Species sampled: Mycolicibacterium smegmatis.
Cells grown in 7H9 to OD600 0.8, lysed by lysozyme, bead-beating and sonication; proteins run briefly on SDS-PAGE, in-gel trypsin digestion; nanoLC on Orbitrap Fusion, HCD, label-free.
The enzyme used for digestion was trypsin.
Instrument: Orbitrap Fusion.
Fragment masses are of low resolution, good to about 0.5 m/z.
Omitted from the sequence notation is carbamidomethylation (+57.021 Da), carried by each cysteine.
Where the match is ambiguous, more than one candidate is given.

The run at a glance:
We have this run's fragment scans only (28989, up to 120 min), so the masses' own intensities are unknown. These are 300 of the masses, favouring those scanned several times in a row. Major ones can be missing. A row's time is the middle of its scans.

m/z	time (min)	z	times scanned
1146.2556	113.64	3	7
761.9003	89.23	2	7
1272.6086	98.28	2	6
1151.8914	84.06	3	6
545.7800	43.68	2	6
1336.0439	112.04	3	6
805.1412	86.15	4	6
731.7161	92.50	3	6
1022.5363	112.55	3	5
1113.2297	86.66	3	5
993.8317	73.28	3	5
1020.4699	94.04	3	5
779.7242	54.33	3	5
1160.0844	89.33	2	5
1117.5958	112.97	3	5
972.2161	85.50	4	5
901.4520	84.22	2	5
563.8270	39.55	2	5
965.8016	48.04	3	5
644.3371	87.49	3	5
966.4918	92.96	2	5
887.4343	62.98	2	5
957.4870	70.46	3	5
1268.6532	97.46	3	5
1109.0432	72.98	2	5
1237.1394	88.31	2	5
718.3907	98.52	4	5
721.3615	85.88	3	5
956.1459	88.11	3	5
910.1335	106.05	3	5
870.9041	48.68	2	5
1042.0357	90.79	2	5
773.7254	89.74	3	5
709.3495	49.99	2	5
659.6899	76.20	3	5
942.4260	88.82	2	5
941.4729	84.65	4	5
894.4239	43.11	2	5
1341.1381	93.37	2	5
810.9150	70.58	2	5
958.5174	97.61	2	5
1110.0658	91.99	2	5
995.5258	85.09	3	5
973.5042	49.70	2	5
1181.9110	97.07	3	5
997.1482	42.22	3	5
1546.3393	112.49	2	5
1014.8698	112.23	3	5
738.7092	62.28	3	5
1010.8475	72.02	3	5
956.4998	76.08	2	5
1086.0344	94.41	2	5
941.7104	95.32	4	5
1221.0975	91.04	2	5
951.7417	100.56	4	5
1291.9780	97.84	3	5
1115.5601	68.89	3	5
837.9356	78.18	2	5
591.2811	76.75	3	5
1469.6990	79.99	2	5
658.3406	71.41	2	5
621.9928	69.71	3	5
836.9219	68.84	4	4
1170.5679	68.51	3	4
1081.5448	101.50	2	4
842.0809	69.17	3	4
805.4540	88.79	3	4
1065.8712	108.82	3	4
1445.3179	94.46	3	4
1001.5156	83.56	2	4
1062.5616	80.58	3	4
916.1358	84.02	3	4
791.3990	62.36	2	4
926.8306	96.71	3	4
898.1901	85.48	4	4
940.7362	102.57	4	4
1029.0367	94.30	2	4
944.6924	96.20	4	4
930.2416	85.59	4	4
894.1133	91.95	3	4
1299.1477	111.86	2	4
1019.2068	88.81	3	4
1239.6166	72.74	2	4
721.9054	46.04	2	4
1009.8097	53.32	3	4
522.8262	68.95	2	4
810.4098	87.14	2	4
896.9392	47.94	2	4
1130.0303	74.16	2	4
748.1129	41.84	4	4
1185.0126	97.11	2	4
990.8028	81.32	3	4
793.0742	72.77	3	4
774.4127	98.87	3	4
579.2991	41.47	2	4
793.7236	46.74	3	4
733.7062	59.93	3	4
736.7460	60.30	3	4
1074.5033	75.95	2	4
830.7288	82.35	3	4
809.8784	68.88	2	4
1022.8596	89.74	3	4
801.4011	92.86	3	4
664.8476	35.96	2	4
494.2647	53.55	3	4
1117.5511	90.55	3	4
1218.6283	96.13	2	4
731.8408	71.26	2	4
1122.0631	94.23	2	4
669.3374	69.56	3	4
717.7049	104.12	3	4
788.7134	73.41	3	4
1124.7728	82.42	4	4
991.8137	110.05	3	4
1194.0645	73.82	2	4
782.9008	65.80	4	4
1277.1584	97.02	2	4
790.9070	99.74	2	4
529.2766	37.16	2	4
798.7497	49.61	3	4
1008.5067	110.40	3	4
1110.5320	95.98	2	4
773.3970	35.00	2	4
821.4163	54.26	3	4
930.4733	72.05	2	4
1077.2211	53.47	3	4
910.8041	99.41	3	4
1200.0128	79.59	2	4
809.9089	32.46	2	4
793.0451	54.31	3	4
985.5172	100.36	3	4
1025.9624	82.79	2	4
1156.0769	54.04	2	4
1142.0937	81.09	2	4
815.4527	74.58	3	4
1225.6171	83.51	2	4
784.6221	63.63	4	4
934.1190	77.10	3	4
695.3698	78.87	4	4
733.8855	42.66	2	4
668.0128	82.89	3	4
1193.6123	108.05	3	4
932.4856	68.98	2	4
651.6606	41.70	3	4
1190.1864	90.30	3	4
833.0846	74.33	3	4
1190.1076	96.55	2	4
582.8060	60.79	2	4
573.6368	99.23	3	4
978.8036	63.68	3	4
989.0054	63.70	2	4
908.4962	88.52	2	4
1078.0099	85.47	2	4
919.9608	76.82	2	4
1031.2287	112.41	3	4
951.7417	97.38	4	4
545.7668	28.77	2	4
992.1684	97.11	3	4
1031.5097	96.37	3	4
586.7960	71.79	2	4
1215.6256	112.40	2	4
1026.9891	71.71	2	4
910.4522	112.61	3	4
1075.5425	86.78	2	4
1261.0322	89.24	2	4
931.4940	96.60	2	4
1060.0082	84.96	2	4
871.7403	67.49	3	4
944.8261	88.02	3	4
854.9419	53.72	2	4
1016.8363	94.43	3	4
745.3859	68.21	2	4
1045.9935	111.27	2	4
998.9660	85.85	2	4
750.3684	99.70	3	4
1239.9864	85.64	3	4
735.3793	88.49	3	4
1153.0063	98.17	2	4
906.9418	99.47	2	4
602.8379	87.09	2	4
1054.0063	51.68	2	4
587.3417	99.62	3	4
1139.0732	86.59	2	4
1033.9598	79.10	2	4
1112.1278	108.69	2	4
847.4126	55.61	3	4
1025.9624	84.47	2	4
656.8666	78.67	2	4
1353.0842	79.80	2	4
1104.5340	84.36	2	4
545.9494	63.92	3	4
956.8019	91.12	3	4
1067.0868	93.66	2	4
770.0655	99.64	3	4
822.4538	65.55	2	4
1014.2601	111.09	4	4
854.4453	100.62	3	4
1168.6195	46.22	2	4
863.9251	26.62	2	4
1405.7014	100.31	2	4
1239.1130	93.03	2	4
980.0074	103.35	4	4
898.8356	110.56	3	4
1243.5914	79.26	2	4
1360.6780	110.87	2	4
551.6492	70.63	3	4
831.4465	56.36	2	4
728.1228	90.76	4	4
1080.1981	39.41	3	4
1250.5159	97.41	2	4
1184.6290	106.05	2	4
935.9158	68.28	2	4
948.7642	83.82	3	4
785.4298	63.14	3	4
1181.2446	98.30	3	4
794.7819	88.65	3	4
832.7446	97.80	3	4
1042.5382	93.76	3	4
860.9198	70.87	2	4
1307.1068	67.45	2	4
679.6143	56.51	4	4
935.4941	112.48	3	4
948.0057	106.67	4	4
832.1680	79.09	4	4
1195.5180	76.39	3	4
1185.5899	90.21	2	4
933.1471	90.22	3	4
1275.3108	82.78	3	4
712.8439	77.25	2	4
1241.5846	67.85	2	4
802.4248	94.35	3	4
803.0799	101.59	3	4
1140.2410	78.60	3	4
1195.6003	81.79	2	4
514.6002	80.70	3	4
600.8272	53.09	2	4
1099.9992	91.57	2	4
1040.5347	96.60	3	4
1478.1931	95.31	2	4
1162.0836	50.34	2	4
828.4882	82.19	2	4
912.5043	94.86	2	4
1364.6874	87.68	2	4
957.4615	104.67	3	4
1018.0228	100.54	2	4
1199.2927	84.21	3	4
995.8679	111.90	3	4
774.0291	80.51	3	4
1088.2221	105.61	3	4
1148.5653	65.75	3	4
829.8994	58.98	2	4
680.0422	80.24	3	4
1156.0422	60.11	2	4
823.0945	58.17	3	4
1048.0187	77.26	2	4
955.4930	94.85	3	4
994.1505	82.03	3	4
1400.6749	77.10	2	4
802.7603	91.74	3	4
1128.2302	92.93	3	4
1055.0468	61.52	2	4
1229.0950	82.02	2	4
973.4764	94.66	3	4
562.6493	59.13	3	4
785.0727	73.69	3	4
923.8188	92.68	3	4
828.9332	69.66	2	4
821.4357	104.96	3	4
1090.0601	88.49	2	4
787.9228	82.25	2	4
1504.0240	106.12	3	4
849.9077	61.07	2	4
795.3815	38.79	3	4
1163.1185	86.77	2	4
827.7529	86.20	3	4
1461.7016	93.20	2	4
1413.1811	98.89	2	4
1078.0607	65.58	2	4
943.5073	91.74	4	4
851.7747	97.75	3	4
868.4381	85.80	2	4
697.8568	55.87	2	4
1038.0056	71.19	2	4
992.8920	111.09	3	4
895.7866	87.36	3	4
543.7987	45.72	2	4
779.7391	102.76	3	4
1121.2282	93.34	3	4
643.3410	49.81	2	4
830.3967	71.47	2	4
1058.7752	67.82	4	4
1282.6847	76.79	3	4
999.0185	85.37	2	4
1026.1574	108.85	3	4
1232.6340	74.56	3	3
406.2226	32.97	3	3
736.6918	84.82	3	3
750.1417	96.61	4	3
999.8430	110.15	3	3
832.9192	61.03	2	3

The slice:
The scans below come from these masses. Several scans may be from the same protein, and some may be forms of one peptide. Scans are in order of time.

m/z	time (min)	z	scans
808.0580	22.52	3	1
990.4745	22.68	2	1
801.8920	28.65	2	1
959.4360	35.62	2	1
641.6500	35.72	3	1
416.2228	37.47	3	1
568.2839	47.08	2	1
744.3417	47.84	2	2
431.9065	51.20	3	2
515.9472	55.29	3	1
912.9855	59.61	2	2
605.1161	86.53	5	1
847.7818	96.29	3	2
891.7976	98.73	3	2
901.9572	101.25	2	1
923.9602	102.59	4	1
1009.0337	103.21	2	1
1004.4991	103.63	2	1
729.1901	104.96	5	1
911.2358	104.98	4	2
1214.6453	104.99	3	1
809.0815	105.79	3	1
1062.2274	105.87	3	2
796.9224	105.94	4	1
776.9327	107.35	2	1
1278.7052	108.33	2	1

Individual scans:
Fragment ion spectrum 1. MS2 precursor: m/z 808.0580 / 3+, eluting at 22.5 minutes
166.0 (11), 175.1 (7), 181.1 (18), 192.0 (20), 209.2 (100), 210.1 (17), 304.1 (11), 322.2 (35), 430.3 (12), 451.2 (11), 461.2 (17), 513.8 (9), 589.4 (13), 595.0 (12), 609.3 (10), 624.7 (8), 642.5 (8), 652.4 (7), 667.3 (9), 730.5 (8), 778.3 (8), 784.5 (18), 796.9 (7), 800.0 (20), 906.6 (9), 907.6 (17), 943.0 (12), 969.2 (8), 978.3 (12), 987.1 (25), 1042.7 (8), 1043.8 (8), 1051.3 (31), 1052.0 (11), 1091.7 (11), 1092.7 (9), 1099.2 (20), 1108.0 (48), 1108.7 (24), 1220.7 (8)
Sequence: AHLESAGGQLTHEGQSTEKGAADK
Confidence in the match: 0.90
Source protein: DNA protection during starvation protein (dps, A0R692)
Peak annotations:
b2+: 209.2
y22++: 1108.0
b3+: 322.2
y21++: 1051.3
y23+++: 784.5
a2+: 181.1
y5+: 461.2
y18++: 907.6
y6+: 589.4
y19++: 943.0
y11+: 1091.7
b4+: 451.2
b6+: 609.3
y9+: 906.6
y11+ isotope: 1092.7
y12+: 1220.7

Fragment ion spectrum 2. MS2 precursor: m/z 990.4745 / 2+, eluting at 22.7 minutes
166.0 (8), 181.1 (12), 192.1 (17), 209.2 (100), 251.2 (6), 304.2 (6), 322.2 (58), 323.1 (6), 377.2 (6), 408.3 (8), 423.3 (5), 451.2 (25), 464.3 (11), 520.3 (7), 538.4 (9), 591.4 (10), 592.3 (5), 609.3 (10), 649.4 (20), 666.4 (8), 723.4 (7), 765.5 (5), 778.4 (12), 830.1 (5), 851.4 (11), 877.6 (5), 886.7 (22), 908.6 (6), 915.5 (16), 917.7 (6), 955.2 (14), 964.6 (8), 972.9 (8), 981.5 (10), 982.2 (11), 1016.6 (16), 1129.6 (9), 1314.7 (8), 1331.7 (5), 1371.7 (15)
Compared with scan 1, the neutral mass is about 442.22 Da lighter. The peaks in common include scan 1's b2+, b3+, b4+ and b6+. Moved by the same mass, divided by the ion's charge: scan 1's y9+ to 464.3 (y4+ here), y11+ to 649.4 (y6+ here), y12+ to 778.4 (y7+ here), y21++ to 830.1 (y16++ here), y22++ to 886.7 (y17++ here).
Sequence: AHLESAGGQLTHEGQSTEK
Confidence in the match: 0.99
Source protein: DNA protection during starvation protein (dps, A0R692)
Peak annotations:
b2+: 209.2
b3+: 322.2
b4+: 451.2
y17++: 886.7
y6+: 649.4
b2-NH3+: 192.1
y8+: 915.5
y9+: 1016.6
y13+: 1371.7
y18++: 955.2
y7+: 778.4
a2+: 181.1
y4+: 464.3
b9+: 851.4
b6-H2O+: 591.4
b6+: 609.3
precursor-H2O++: 981.5
b5+: 538.4
y10+: 1129.6
y12+: 1314.7
b10+: 964.6
b7+: 666.4
b8+: 723.4
b5-H2O+: 520.3
b3-H2O+: 304.2
b18++: 917.7
y3+: 377.2
a4+: 423.3
y15++: 765.5
y17-H2O++: 877.6
y16++: 830.1
b13+: 1331.7

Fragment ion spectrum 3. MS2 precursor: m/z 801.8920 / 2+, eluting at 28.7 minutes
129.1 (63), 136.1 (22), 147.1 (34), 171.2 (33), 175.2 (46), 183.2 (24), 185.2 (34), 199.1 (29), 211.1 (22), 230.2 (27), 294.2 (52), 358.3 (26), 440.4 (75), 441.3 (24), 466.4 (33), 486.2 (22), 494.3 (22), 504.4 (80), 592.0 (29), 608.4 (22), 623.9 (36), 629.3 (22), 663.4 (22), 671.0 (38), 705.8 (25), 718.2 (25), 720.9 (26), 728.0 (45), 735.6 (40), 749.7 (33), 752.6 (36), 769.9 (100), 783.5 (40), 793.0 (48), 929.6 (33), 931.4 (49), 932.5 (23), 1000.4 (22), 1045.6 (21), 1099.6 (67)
Sequence: VVGTHYCNPAPLM(ox)K
Confidence in the match: 0.99
Source protein: 3-hydroxybutyryl-CoA dehydrogenase (MSMEG_4116, A0QZR0)
Peak annotations:
y4+: 504.4
b10+: 1099.6
y1-H2O+: 129.1
y2+: 294.2
b8+: 931.4
precursor-H2O++: 793.0
y10++: 623.9
y13++: 752.6
y1+: 147.1
b8++ or a5+: 466.4
a2+: 171.2
b2+: 199.1
b8+ isotope: 932.5
y4-H2O+: 486.2
b5+: 494.3
imm Y: 136.1
a6+: 629.3

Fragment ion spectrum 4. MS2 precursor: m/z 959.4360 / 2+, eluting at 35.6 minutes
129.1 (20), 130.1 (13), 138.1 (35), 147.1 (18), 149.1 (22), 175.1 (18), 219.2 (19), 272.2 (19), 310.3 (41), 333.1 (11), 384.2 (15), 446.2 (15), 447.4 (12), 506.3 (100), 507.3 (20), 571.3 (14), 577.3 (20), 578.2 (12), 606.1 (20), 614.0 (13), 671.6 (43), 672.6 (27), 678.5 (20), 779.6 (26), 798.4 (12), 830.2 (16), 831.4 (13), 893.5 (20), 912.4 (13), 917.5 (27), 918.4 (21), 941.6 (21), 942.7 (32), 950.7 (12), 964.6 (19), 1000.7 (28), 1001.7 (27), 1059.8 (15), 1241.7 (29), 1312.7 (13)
Sequence: AM(ox)NDGTAGGYATNTAPVYK
Confidence in the match: 0.99
Source protein: Flavin-dependent monooxygenase, oxygenase subunit HsaA (MSMEI_5877, I7FLY1)
Peak annotations:
y4+: 506.3
y2+: 310.3
y12+: 1241.7
y6+: 678.5
y4+ isotope: 507.3
y5+: 577.3
y1-H2O+: 129.1
b6+: 606.1
y8+: 893.5
y9+: 964.6
b2+: 219.2
y1+: 147.1
y13+: 1312.7
precursor-H2O++: 950.7
b3+: 333.1

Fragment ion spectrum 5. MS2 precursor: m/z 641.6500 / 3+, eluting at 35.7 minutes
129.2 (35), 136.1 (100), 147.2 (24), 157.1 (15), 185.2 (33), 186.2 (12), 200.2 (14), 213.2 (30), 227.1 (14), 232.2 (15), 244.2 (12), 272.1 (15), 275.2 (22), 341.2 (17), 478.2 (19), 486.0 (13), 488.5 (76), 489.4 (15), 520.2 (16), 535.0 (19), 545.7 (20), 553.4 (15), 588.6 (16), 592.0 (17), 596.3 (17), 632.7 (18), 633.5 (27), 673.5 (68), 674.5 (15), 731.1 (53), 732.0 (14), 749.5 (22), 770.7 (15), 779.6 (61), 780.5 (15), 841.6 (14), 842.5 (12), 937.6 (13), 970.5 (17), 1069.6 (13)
Sequence: SDYPDGVVDHERPLAPR
Confidence in the match: 0.90
Source protein: Phosphohistidine phosphatase (MSMEG_5006, A0R268)
Peak annotations:
imm Y: 136.1
y8++: 488.5
y12++: 673.5
y14++: 779.6
y13++: 731.1
b2-H2O+: 185.2
y14+++: 520.2
y5+: 553.4
y1-H2O+: 157.1
y2+: 272.1

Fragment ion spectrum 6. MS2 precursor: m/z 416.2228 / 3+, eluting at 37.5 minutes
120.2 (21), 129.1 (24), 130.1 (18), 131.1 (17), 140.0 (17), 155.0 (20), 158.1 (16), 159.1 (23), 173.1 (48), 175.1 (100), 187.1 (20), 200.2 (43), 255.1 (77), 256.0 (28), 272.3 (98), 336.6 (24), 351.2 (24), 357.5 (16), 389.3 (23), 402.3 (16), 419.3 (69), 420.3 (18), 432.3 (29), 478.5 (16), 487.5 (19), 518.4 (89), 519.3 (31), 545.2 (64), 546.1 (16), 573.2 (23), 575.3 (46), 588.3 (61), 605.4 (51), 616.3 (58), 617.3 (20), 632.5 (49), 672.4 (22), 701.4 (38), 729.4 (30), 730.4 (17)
Sequence: TGDRDAIVFPR
Confidence in the match: 0.99
Source protein: tRNA N6-adenosine threonylcarbamoyltransferase (tsaD, A0QSS1)
Peak annotations:
y1+: 175.1
y2+: 272.3
y4+: 518.4
y3+: 419.3
b5+: 545.2
b6+: 616.3
y4+ isotope: 519.3
b7+: 729.4
y10++: 573.2
b2+: 159.1
imm F: 120.2
b6+ isotope: 617.3
y8++: 487.5
y3+ isotope: 420.3
b7+ isotope: 730.4
b5+ isotope: 546.1
y8-H2O++: 478.5
y1-NH3+: 158.1
y3-NH3+ or a4+: 402.3

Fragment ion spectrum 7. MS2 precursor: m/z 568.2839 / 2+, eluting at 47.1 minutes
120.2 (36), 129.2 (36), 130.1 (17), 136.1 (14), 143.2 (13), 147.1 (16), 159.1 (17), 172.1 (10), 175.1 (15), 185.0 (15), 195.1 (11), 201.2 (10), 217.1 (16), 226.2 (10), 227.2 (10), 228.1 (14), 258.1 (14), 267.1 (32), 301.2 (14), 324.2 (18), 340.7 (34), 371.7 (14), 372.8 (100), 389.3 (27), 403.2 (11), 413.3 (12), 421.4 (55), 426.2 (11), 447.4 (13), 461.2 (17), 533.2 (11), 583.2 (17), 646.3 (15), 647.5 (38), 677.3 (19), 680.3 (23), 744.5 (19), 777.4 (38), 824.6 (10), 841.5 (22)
Sequence: FFPPPM(ox)VER
Confidence in the match: 0.85
Source protein: 3-hydroxybutyryl-CoA dehydrogenase (MSMEG_4116, A0QZR0)
Peak annotations:
y6++: 372.8
y7++: 421.4
y5+: 647.5
a2+: 267.1
y7+: 841.5
y6+: 744.5
y5++: 324.2
y1+: 175.1
y3+: 403.2

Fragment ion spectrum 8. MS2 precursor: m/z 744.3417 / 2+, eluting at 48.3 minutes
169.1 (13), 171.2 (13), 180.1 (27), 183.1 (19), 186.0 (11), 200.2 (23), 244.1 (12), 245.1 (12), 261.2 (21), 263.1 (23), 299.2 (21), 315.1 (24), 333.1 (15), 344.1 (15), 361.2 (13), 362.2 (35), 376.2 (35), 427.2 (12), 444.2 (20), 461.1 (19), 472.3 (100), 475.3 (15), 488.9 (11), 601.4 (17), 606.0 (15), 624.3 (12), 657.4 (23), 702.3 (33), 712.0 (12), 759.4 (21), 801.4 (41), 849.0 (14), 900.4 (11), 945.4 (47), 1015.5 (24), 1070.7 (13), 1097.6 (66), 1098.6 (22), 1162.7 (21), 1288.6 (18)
Sequence: AQDEVWGDDPTVR
Confidence in the match: 0.99
Source protein: Flavin-dependent monooxygenase, oxygenase subunit HsaA (MSMEI_5877, I7FLY1)
Peak annotations:
y4+: 472.3
y8+: 945.4
y6+: 702.3
b3+: 315.1
b2+: 200.2
y7+: 759.4
b4+: 444.2
b2-NH3+: 183.1
y11+: 1288.6
b4-NH3+: 427.2

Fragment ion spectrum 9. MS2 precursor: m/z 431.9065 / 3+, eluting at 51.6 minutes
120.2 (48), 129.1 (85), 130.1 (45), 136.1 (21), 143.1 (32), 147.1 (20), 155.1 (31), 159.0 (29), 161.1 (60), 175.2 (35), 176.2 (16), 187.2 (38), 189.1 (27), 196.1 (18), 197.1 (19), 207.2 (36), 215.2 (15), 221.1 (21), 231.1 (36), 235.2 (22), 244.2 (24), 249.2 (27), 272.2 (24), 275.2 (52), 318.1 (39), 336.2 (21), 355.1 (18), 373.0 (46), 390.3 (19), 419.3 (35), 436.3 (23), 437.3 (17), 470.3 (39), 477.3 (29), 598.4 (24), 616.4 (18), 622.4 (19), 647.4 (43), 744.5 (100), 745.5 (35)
Sequence: TSFTIPGLSDKK
Confidence in the match: 0.99
Source protein: DNA protection during starvation protein (dps, A0R692)
Peak annotations:
y7+: 744.5
y1-H2O+: 129.1
a2+: 161.1
y2+: 275.2
imm F: 120.2
y7++: 373.0
y6+ or b6+: 647.4
y7+ isotope: 745.5
y4+: 477.3
y7+++: 249.2
b2+: 189.1
b3+: 336.2
y1+: 147.1
y3+: 390.3

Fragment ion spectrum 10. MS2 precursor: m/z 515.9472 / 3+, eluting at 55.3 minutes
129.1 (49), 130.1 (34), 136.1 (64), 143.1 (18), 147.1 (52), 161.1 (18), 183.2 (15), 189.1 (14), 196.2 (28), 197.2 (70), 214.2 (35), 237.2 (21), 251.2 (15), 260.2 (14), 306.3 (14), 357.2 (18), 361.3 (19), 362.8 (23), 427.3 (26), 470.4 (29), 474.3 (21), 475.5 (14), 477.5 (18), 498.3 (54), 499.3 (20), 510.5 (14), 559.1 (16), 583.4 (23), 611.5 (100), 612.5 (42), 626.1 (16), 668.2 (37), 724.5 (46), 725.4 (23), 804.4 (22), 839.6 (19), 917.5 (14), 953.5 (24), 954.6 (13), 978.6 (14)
Sequence: QLSTYNDLHLTLK
Confidence in the match: 0.99
Source protein: DNA protection during starvation protein (dps, A0R692)
Peak annotations:
y5+: 611.5
imm Y: 136.1
y1+: 147.1
y1-H2O+: 129.1
y6+: 724.5
y5+ isotope: 612.5
a2+: 214.2
y8+: 953.5
y6+ isotope: 725.4
y6++: 362.8
b7-H2O+: 804.4
y4+: 474.3
y3+: 361.3
y7+: 839.6
y8++: 477.5
y9++: 559.1
b8-H2O+: 917.5
y5++: 306.3
y2+: 260.2
y8+ isotope: 954.6

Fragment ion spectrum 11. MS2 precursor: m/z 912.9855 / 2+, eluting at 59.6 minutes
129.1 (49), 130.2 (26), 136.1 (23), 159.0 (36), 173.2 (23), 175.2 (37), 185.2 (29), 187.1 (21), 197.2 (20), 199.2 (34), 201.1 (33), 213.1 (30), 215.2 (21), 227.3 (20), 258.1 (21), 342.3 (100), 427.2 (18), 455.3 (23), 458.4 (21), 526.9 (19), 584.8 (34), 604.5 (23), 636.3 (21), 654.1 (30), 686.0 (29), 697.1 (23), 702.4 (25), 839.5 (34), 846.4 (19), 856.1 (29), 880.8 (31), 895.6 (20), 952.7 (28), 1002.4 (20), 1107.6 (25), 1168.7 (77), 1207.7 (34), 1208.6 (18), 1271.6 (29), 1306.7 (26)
Sequence: LLDIVGM(ox)DIHQQVATR
Confidence in the match: 0.99
Source protein: 3-hydroxybutyryl-CoA dehydrogenase (MSMEG_4116, A0QZR0)
Peak annotations:
b3+: 342.3
y1+: 175.2
a2+: 199.2
y7+: 839.5
y12++: 686.0
y11+: 1271.6
y8+: 952.7
y6+: 702.4
b4+: 455.3
y2-H2O+: 258.1
y11++: 636.3
b2+: 227.3
a4+: 427.2

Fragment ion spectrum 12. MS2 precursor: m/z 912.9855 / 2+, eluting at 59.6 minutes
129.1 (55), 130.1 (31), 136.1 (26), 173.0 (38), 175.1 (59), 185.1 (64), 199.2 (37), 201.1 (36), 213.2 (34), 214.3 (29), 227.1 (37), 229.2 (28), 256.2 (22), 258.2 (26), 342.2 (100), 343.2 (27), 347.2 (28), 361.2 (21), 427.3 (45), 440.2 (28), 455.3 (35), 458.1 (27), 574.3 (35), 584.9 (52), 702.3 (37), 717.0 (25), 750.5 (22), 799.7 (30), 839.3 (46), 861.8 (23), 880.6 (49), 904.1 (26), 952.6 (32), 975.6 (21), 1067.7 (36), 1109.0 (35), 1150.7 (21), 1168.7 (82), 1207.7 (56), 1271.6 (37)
Same precursor as scan 11 and at about the same time. The peaks in common include that scan's b2+, b3+, b4+, y1+, y6+, y7+, y8+ and y11+.
Sequence: LLDIVGM(ox)DIHQQVATR
Confidence in the match: 0.99
Source protein: 3-hydroxybutyryl-CoA dehydrogenase (MSMEG_4116, A0QZR0)
Peak annotations:
b3+: 342.2
y1+: 175.1
y7+: 839.3
a4+: 427.3
y11+: 1271.6
a2+: 199.2
b2+: 227.1
y6+: 702.3
y9+: 1067.7
y5+: 574.3
b4+: 455.3
y8+: 952.6
y14++: 799.7
y3+: 347.2
y2-H2O+: 258.2
precursor-H2O++: 904.1

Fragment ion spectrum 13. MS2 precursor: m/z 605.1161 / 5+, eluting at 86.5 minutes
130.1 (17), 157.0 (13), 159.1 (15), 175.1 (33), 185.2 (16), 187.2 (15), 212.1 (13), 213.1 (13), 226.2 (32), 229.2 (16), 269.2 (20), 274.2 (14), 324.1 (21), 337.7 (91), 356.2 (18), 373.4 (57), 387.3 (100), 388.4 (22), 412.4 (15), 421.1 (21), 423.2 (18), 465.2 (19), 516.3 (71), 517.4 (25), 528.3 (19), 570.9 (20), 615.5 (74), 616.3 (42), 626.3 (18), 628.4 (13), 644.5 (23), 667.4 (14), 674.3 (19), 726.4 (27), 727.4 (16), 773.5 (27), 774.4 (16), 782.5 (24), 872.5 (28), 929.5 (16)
Sequence: HVHWNVVGPNFIGVHEMIDPQVELVR
Confidence in the match: 0.99
Source protein: DNA protection during starvation protein (dps, A0R692)
Peak annotations:
y3+: 387.3
b5++: 337.7
y5+: 615.5
y4+: 516.3
y1+: 175.1
b7+: 872.5
b6+: 773.5
y4+ isotope: 517.4
b11++: 644.5
y3+ isotope: 388.4
b10++: 570.9
b8++: 465.2
b5+: 674.3
b3-H2O+: 356.2
b8+: 929.5
b6+ isotope: 774.4
imm W: 159.1
y2+: 274.2

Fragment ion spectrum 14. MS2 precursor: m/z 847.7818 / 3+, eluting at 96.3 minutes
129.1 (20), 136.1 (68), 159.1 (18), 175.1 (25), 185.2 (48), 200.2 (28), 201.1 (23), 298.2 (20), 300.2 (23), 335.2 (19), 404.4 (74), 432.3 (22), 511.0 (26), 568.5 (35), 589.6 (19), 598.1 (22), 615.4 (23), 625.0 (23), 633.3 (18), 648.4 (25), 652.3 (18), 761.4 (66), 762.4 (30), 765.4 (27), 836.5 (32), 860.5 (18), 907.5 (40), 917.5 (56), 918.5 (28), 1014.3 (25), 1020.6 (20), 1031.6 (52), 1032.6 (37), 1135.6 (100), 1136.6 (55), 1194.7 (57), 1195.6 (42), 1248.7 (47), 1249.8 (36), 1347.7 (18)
Sequence: DTVQAHLAALDLVYNGVIEDTRK
Confidence in the match: 0.99
Source protein: DNA protection during starvation protein (dps, A0R692)
Peak annotations:
b11+: 1135.6
y3+: 404.4
imm Y: 136.1
y6+: 761.4
y10+: 1194.7
y8+: 917.5
b11+ isotope: 1136.6
y9+: 1031.6
b12+: 1248.7
y10+ isotope: 1195.6
b9+: 907.5
y9+ isotope: 1032.6
b12+ isotope: 1249.8
b11++: 568.5
b8+: 836.5
y6+ isotope: 762.4
y8+ isotope: 918.5
b2-NH3+: 200.2
b7+: 765.4
b10++: 511.0
y5+: 648.4
y18++: 1014.3
b12++: 625.0
y11+++: 432.3
y10++: 598.1
y1-H2O+: 129.1
b10+: 1020.6
b3-H2O+: 298.2
b6+: 652.3
y7+: 860.5
b13+: 1347.7

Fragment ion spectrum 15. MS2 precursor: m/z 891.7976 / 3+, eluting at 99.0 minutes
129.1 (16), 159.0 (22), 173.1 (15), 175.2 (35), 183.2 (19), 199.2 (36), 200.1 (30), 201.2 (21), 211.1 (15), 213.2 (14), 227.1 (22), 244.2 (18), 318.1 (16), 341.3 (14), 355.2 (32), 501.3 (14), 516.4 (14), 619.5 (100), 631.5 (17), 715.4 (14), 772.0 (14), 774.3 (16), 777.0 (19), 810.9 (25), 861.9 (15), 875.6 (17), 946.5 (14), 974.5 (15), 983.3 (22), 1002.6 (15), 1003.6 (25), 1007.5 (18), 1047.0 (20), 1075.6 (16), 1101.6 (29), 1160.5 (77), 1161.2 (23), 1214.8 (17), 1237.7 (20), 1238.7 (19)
Sequence: LLQPEQWGGLQADPTVFYEAVRR
Confidence in the match: 0.90
Source protein: Flavin-dependent monooxygenase, oxygenase subunit HsaA (MSMEI_5877, I7FLY1)
Peak annotations:
y10++: 619.5
y20++: 1160.5
a2+: 199.2
y1+: 175.2
b3+: 355.2
y17++: 983.3
b2+: 227.1
imm W: 159.0
y10+: 1237.7
y18++: 1047.0
y10+ isotope: 1238.7
y15++: 861.9
y4+: 501.3

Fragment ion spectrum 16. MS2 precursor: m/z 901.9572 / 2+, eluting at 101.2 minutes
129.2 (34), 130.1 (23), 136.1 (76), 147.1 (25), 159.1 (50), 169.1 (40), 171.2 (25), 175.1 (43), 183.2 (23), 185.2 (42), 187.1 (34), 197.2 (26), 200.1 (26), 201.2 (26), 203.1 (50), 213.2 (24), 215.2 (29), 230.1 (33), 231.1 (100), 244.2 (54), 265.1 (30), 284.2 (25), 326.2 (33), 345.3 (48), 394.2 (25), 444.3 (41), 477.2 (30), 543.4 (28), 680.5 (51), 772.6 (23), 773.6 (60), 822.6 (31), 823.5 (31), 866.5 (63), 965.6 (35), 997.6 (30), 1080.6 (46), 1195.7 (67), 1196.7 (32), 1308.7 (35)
Sequence: TEYTIDDVWHVVGLR
Confidence in the match: 0.99
Source protein: Flavin-dependent monooxygenase, oxygenase subunit HsaA (MSMEI_5877, I7FLY1)
Peak annotations:
b2+: 231.1
imm Y: 136.1
y10+: 1195.7
y7+: 866.5
y6+: 680.5
imm W: 159.1
a2+: 203.1
y3+: 345.3
y9+: 1080.6
y1+: 175.1
y4+: 444.3
y11+: 1308.7
y8+: 965.6
y10+ isotope: 1196.7
b4-H2O+: 477.2
y5+: 543.4
b3+: 394.2
b2-H2O+: 213.2

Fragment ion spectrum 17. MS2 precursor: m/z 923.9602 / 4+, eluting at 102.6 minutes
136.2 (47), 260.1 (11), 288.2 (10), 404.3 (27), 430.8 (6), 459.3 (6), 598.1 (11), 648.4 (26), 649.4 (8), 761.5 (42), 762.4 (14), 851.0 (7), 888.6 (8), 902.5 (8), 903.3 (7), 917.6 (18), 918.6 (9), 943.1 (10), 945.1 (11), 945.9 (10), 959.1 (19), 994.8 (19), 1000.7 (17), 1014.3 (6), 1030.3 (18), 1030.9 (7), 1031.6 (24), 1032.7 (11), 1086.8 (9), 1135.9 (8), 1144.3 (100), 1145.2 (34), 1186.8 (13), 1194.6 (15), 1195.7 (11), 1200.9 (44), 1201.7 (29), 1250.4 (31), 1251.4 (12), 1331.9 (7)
Compared with scan 14, this peptide measures about 1151.49 Da heavier. Recurring here: scan 14's y3+, y5+, y6+, y8+, y9+, y10+, y10++ and y18++. Moved by the same mass, divided by the ion's charge: scan 14's b10++ to 1086.8 (b19++ here), b11++ to 1144.3 (b20++ here), b12++ to 1200.9 (b21++ here).
Sequence: TWDDYSVERDTVQAHLAALDLVYNGVIEDTRK
Confidence in the match: 0.99
Source protein: DNA protection during starvation protein (dps, A0R692)
Peak annotations:
b20++: 1144.3
imm Y: 136.2
b21++: 1200.9
y6+: 761.5
b22++: 1250.4
y3+: 404.3
y5+: 648.4
y9+: 1031.6
b16++: 959.1
b17++: 994.8
b18++: 1030.3
y8+: 917.6
y10+: 1194.6
y6+ isotope: 762.4
a2+ or y4++: 260.1
y9+ isotope: 1032.7
y10++: 598.1
y10+ isotope: 1195.7
y25+++: 943.1
b2+: 288.2
b19++: 1086.8
y8+ isotope: 918.6
b15++: 902.5
y5+ isotope: 649.4
b23++: 1331.9
y7++: 430.8
y18++: 1014.3
y8++: 459.3

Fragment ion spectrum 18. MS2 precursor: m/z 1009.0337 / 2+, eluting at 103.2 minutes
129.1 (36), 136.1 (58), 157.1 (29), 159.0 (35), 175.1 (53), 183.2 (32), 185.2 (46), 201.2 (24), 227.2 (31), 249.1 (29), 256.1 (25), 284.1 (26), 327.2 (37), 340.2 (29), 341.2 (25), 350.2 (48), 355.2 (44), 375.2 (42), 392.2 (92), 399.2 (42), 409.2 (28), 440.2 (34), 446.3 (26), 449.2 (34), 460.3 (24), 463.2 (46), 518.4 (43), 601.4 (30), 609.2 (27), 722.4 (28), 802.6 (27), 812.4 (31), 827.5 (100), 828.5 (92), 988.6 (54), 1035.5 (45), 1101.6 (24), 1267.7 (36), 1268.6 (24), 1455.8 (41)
Sequence: IYDAVPGTVIGEINDVVSR
Confidence in the match: 0.90
Source protein: Phosphohistidine phosphatase (MSMEG_5006, A0R268)
Peak annotations:
b3+: 392.2
imm Y: 136.1
y9+: 988.6
y1+: 175.1
b4+: 463.2
y14+: 1455.8
a2+: 249.1
y1-H2O+: 157.1
y7+: 802.6
y4+: 460.3
y10+: 1101.6

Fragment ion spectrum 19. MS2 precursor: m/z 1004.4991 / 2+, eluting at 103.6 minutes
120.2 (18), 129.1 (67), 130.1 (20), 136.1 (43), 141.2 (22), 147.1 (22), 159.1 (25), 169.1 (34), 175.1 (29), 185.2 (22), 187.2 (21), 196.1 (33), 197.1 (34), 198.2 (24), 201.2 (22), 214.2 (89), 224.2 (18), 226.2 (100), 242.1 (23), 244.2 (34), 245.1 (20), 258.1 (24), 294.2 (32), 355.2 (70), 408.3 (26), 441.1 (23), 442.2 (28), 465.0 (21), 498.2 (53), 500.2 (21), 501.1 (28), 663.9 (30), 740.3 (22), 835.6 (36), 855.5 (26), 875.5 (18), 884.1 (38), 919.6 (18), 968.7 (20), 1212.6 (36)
Sequence: QIPQESIDELDEIGFFK
Confidence in the match: 0.99
Source protein: Flavin-dependent monooxygenase, oxygenase subunit HsaA (MSMEI_5877, I7FLY1)
Peak annotations:
a2+: 214.2
y1-H2O+: 129.1
y4+: 498.2
y15++: 884.1
y14++: 835.6
y10+: 1212.6
y2+: 294.2
y7+: 855.5
b2+: 242.1
y3+: 441.1
y1+: 147.1
y6+: 740.3
y8+: 968.7
b2-H2O+: 224.2
imm F: 120.2

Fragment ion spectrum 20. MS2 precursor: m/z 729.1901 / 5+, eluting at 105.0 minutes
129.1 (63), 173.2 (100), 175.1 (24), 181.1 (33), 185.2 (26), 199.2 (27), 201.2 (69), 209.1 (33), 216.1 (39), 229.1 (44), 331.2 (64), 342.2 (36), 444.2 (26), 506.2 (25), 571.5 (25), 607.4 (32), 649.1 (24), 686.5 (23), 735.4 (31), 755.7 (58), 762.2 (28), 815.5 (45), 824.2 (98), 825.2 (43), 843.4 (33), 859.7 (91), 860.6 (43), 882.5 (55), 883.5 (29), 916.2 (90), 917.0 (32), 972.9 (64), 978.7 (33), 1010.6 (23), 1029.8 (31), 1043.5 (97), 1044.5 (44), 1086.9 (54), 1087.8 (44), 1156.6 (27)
Sequence: SIEKLEDLDLVSQDLLIAHAGELEKFQWFVR
Confidence in the match: 0.99
Source protein: DNA protection during starvation protein (dps, A0R692)
Peak annotations:
a2+: 173.2
b9+: 1043.5
y14++: 859.7
y15++: 916.2
b2+: 201.2
y16++: 972.9
y12++: 755.7
y6+: 882.5
y18++: 1086.9
b7+: 815.5
b9+ isotope: 1044.5
y4+: 607.4
y5+: 735.4
y6+ isotope: 883.5
b10+: 1156.6
b5+: 571.5
y7++: 506.2
y1+: 175.1
y16+++: 649.1
y7+: 1010.6
y17+++: 686.5

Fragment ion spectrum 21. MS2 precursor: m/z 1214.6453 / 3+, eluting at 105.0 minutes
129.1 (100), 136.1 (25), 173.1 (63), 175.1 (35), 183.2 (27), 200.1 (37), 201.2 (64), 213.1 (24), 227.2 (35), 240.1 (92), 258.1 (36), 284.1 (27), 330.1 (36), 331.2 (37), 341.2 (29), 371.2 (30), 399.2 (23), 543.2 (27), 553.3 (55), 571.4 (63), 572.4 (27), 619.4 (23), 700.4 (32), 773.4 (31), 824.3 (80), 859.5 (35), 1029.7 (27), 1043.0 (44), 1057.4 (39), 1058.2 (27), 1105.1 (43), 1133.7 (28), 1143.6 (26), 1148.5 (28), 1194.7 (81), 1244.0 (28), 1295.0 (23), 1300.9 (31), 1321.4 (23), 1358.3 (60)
The same neutral mass as scan 20, at another charge and at about the same time. Shared peaks include that scan's b2+, b5+, y1+ and y14++.
Sequence: SIEKLEDLDLVSQDLLIAHAGELEKFQWFVR
Confidence in the match: 0.90
Source protein: DNA protection during starvation protein (dps, A0R692)
Peak annotations:
b2+: 201.2
a2+: 173.1
b5+: 571.4
b5-H2O+: 553.3
y28+++: 1105.1
b3+: 330.1
y14++: 859.5
y1+: 175.1
b6+: 700.4
y21++: 1244.0
b2-H2O+: 183.2
b5+ isotope: 572.4
b11-H2O++: 619.4
b7-H2O++: 399.2

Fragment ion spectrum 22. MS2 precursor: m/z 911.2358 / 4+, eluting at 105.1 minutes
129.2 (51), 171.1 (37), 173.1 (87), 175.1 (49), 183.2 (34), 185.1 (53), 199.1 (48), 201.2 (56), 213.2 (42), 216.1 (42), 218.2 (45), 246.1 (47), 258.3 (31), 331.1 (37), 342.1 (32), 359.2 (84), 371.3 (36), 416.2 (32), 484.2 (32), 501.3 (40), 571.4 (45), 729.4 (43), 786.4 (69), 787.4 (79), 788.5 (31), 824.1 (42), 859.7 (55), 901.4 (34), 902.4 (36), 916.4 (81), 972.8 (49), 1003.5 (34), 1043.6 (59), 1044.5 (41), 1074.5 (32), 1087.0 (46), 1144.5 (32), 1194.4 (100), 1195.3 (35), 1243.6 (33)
The same neutral mass as scan 20, at another charge and at about the same time. The peaks in common include that scan's b2+, b5+, b9+, y1+, y14++, y15++, y16++ and y18++.
Sequence: SIEKLEDLDLVSQDLLIAHAGELEKFQWFVR
Confidence in the match: 0.90
Source protein: DNA protection during starvation protein (dps, A0R692)
Peak annotations:
y20++: 1194.4
a2+: 173.1
y15++: 916.4
b9+: 1043.6
b2+: 201.2
y14++: 859.7
y1+: 175.1
y16++: 972.8
y18++: 1087.0
b5+: 571.4
b9+ isotope: 1044.5
y21++: 1243.6

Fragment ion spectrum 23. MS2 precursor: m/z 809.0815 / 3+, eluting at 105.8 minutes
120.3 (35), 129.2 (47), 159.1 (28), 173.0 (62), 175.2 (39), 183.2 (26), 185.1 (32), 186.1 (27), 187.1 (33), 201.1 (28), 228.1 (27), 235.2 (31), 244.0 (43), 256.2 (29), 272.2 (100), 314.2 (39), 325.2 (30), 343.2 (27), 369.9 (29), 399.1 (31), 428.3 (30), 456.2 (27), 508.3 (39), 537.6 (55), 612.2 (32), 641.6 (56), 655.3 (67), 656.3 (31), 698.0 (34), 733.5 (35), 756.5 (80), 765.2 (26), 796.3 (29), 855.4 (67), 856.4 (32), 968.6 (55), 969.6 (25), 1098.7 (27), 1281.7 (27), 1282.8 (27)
Sequence: FDGPWDELALGGAQLVTFHVPR
Confidence in the match: 0.99
Source protein: Phosphohistidine phosphatase (MSMEG_5006, A0R268)
Peak annotations:
y2+: 272.2
y6+: 756.5
y7+: 855.4
y5+: 655.3
y12++: 641.6
y8+: 968.6
y4+: 508.3
y1+: 175.2
y14++: 733.5
y13++: 698.0
y7+ isotope: 856.4
a2+: 235.2
y5+ isotope: 656.3
y7++ or y12+++: 428.3
imm W: 159.1
y12+ isotope: 1282.8
y12+: 1281.7
y8+ isotope: 969.6

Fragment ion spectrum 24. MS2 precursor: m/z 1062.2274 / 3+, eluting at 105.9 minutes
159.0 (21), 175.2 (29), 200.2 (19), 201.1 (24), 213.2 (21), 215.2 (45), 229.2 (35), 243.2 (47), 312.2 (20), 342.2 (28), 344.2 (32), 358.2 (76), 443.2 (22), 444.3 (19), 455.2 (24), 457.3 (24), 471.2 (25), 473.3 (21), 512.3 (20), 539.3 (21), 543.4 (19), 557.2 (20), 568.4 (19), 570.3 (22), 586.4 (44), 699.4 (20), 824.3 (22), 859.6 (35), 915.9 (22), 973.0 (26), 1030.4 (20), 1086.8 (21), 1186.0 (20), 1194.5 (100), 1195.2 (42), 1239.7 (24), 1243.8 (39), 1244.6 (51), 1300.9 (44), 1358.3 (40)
Against scan 21, this peptide measures about 457.25 Da lighter. Shared peaks include that scan's y1+, y14++ and y21++. Shifted by that mass: scan 21's b6+ to 243.2 (b2+ here).
Sequence: LEDLDLVSQDLLIAHAGELEKFQWFVR
Confidence in the match: 0.90
Source protein: DNA protection during starvation protein (dps, A0R692)
Peak annotations:
y20++: 1194.5
b3+: 358.2
b2+: 243.2
a2+: 215.2
b5+: 586.4
y21++: 1243.8
y14++: 859.6
y1+: 175.2
b4+: 471.2
a4+ or b8++: 443.2
y15++: 915.9
y8++: 570.3
y13++: 824.3
y18++: 1086.8
imm W: 159.0
b6+: 699.4
b5-H2O+: 568.4

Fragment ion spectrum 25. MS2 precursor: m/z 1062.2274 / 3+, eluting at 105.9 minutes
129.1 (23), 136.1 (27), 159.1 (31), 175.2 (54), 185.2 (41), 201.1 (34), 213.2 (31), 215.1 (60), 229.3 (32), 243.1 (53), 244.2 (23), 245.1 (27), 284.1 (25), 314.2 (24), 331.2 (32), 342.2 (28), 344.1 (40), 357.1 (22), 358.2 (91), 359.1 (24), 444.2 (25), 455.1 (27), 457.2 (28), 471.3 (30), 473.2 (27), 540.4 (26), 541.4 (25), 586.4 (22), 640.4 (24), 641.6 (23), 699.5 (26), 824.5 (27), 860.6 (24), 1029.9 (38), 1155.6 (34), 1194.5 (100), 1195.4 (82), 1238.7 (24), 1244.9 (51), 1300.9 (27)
The same precursor as scan 24 and at about the same time. Shared peaks include that scan's b2+, b3+, b4+, b5+, b6+, y1+ and y20++.
Sequence: LEDLDLVSQDLLIAHAGELEKFQWFVR
Confidence in the match: 0.90
Source protein: DNA protection during starvation protein (dps, A0R692)
Peak annotations:
y20++: 1194.5
b3+: 358.2
a2+: 215.1
y1+: 175.2
b2+: 243.1
imm W: 159.1
b4+: 471.3
b6+: 699.5
b3+ isotope: 359.1
b23+++: 860.6
b5+: 586.4

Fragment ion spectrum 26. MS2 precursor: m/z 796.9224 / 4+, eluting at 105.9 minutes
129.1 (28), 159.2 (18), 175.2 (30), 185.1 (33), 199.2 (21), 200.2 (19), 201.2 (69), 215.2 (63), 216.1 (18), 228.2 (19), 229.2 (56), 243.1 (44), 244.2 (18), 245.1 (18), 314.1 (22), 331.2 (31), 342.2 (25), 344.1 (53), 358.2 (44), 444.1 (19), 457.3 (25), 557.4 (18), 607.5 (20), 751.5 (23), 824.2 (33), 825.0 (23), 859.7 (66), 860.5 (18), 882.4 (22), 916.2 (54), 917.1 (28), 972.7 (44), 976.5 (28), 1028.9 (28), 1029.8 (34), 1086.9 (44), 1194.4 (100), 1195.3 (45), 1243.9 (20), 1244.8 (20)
The same neutral mass as scan 24, at another charge and at about the same time. The peaks in common include that scan's b3+, y1+, y13++, y14++, y15++, y18++, y20++ and y21++.
Sequence: LEDLDLVSQDLLIAHAGELEKFQWFVR
Confidence in the match: 0.99
Source protein: DNA protection during starvation protein (dps, A0R692)
Peak annotations:
y20++: 1194.4
y14++: 859.7
a2+: 215.2
y15++: 916.2
b2+: 243.1
y18++: 1086.9
b3+: 358.2
y16++: 972.7
y13++: 824.2
y1+: 175.2
y17++: 1028.9
y6+: 882.4
y21++: 1243.9
y4+: 607.5
imm W: 159.2

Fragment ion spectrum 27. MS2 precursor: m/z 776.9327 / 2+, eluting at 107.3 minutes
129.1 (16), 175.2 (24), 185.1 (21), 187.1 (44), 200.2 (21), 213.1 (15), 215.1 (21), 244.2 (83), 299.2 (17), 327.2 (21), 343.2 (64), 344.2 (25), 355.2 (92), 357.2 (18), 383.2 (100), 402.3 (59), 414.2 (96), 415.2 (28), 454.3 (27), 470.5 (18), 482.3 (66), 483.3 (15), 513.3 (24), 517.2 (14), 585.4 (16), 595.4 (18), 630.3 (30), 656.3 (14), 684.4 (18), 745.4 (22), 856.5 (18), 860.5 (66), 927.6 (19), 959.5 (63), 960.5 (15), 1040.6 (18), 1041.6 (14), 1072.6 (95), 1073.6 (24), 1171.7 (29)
Sequence: DVQAVLAGVDDLLPK
Confidence in the match: 0.99
Source protein: Flavin-dependent monooxygenase, oxygenase subunit HsaA (MSMEI_5877, I7FLY1)
Peak annotations:
b4+: 414.2
y2+: 244.2
b3+: 343.2
a2+: 187.1
b4+ isotope: 415.2
b5+: 513.3
b2+: 215.1
y9+: 927.6
y10+: 1040.6
y8+: 856.5
y3+: 357.2
y4+: 470.5
y1-H2O+: 129.1
y5+: 585.4
y10+ isotope: 1041.6

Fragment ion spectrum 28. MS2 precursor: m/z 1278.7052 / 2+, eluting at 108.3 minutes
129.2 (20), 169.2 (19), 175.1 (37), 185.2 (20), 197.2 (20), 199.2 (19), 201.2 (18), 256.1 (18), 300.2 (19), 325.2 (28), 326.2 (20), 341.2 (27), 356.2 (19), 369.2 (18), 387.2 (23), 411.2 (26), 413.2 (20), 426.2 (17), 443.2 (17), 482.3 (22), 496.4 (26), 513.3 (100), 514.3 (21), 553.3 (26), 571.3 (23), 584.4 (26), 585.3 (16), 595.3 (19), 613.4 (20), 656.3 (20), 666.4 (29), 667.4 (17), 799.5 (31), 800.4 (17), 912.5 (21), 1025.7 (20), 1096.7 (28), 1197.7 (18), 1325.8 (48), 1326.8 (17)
Sequence: AIASIDLLFESAGATALINTAPLQR
Confidence in the match: 0.99
Source protein: Flavin-dependent monooxygenase, oxygenase subunit HsaA (MSMEI_5877, I7FLY1)
Peak annotations:
y4+: 513.3
y13+: 1325.8
y1+: 175.1
y7+: 799.5
b7-H2O+: 666.4
b4-H2O+: 325.2
y10+: 1096.7
y4-NH3+: 496.4
y5+: 584.4
b6-H2O+: 553.3
b6+: 571.3
y4+ isotope: 514.3
y8+: 912.5
b2+: 185.2
y9+: 1025.7
b3+: 256.1
y11+: 1197.7
y13+ isotope: 1326.8
y7+ isotope: 800.4

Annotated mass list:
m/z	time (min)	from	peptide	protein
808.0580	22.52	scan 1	AHLESAGGQLTHEGQSTEKGAADK	dps
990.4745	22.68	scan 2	AHLESAGGQLTHEGQSTEK	dps
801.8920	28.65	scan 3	VVGTHYCNPAPLM(ox)K	3-hydroxybutyryl-CoA dehydrogenase (A0QZR0)
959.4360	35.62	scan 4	AM(ox)NDGTAGGYATNTAPVYK	Flavin-dependent monooxygenase, oxygenase subunit HsaA (I7FLY1)
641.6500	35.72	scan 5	SDYPDGVVDHERPLAPR	Phosphohistidine phosphatase (A0R268)
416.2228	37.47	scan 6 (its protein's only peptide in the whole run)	TGDRDAIVFPR	tsaD (rests on one peptide)
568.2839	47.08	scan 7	FFPPPM(ox)VER	3-hydroxybutyryl-CoA dehydrogenase (A0QZR0)
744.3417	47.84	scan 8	AQDEVWGDDPTVR	Flavin-dependent monooxygenase, oxygenase subunit HsaA (I7FLY1)
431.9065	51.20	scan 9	TSFTIPGLSDKK	dps
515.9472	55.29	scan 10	QLSTYNDLHLTLK	dps
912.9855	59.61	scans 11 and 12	LLDIVGM(ox)DIHQQVATR	3-hydroxybutyryl-CoA dehydrogenase (A0QZR0)
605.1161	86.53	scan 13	HVHWNVVGPNFIGVHEMIDPQVELVR	dps
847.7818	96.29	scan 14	DTVQAHLAALDLVYNGVIEDTRK	dps
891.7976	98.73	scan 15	LLQPEQWGGLQADPTVFYEAVRR	Flavin-dependent monooxygenase, oxygenase subunit HsaA (I7FLY1)
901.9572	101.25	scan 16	TEYTIDDVWHVVGLR	Flavin-dependent monooxygenase, oxygenase subunit HsaA (I7FLY1)
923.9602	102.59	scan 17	TWDDYSVERDTVQAHLAALDLVYNGVIEDTRK	dps
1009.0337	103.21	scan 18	IYDAVPGTVIGEINDVVSR	Phosphohistidine phosphatase (A0R268)
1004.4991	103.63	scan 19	QIPQESIDELDEIGFFK	Flavin-dependent monooxygenase, oxygenase subunit HsaA (I7FLY1)
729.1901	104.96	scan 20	SIEKLEDLDLVSQDLLIAHAGELEKFQWFVR	dps
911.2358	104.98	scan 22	SIEKLEDLDLVSQDLLIAHAGELEKFQWFVR	dps
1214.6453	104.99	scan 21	SIEKLEDLDLVSQDLLIAHAGELEKFQWFVR	dps
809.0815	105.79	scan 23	FDGPWDELALGGAQLVTFHVPR	Phosphohistidine phosphatase (A0R268)
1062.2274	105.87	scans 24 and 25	LEDLDLVSQDLLIAHAGELEKFQWFVR	dps
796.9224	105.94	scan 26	LEDLDLVSQDLLIAHAGELEKFQWFVR	dps
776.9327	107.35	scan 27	DVQAVLAGVDDLLPK	Flavin-dependent monooxygenase, oxygenase subunit HsaA (I7FLY1)
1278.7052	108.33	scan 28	AIASIDLLFESAGATALINTAPLQR	Flavin-dependent monooxygenase, oxygenase subunit HsaA (I7FLY1)

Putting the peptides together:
- Scans 1, 2, 9, 10, 13, 14, 17, 20, 21, 22, 24, 25 and 26: 9 peptides of DNA protection during starvation protein (dps, A0R692). These scans cover residues 2-13, 24-62 and 91-177 of its 183 residues.
- Scans 3, 7, 11 and 12: 3 peptides of 3-hydroxybutyryl-CoA dehydrogenase (MSMEG_4116, A0QZR0). These scans cover residues 142-155, 237-252 and 262-270 of its 296 residues.
- Scans 4, 8, 15, 16, 19, 27 and 28: 7 peptides of Flavin-dependent monooxygenase, oxygenase subunit HsaA (MSMEI_5877, I7FLY1). These scans cover residues 8-22, 35-74, 103-115, 176-190, 214-232 and 335-359 of its 396 residues.
- Scans 5, 18 and 23: 3 peptides of Phosphohistidine phosphatase (MSMEG_5006, A0R268). These scans cover residues 12-28, 77-95 and 145-166 of its 166 residues.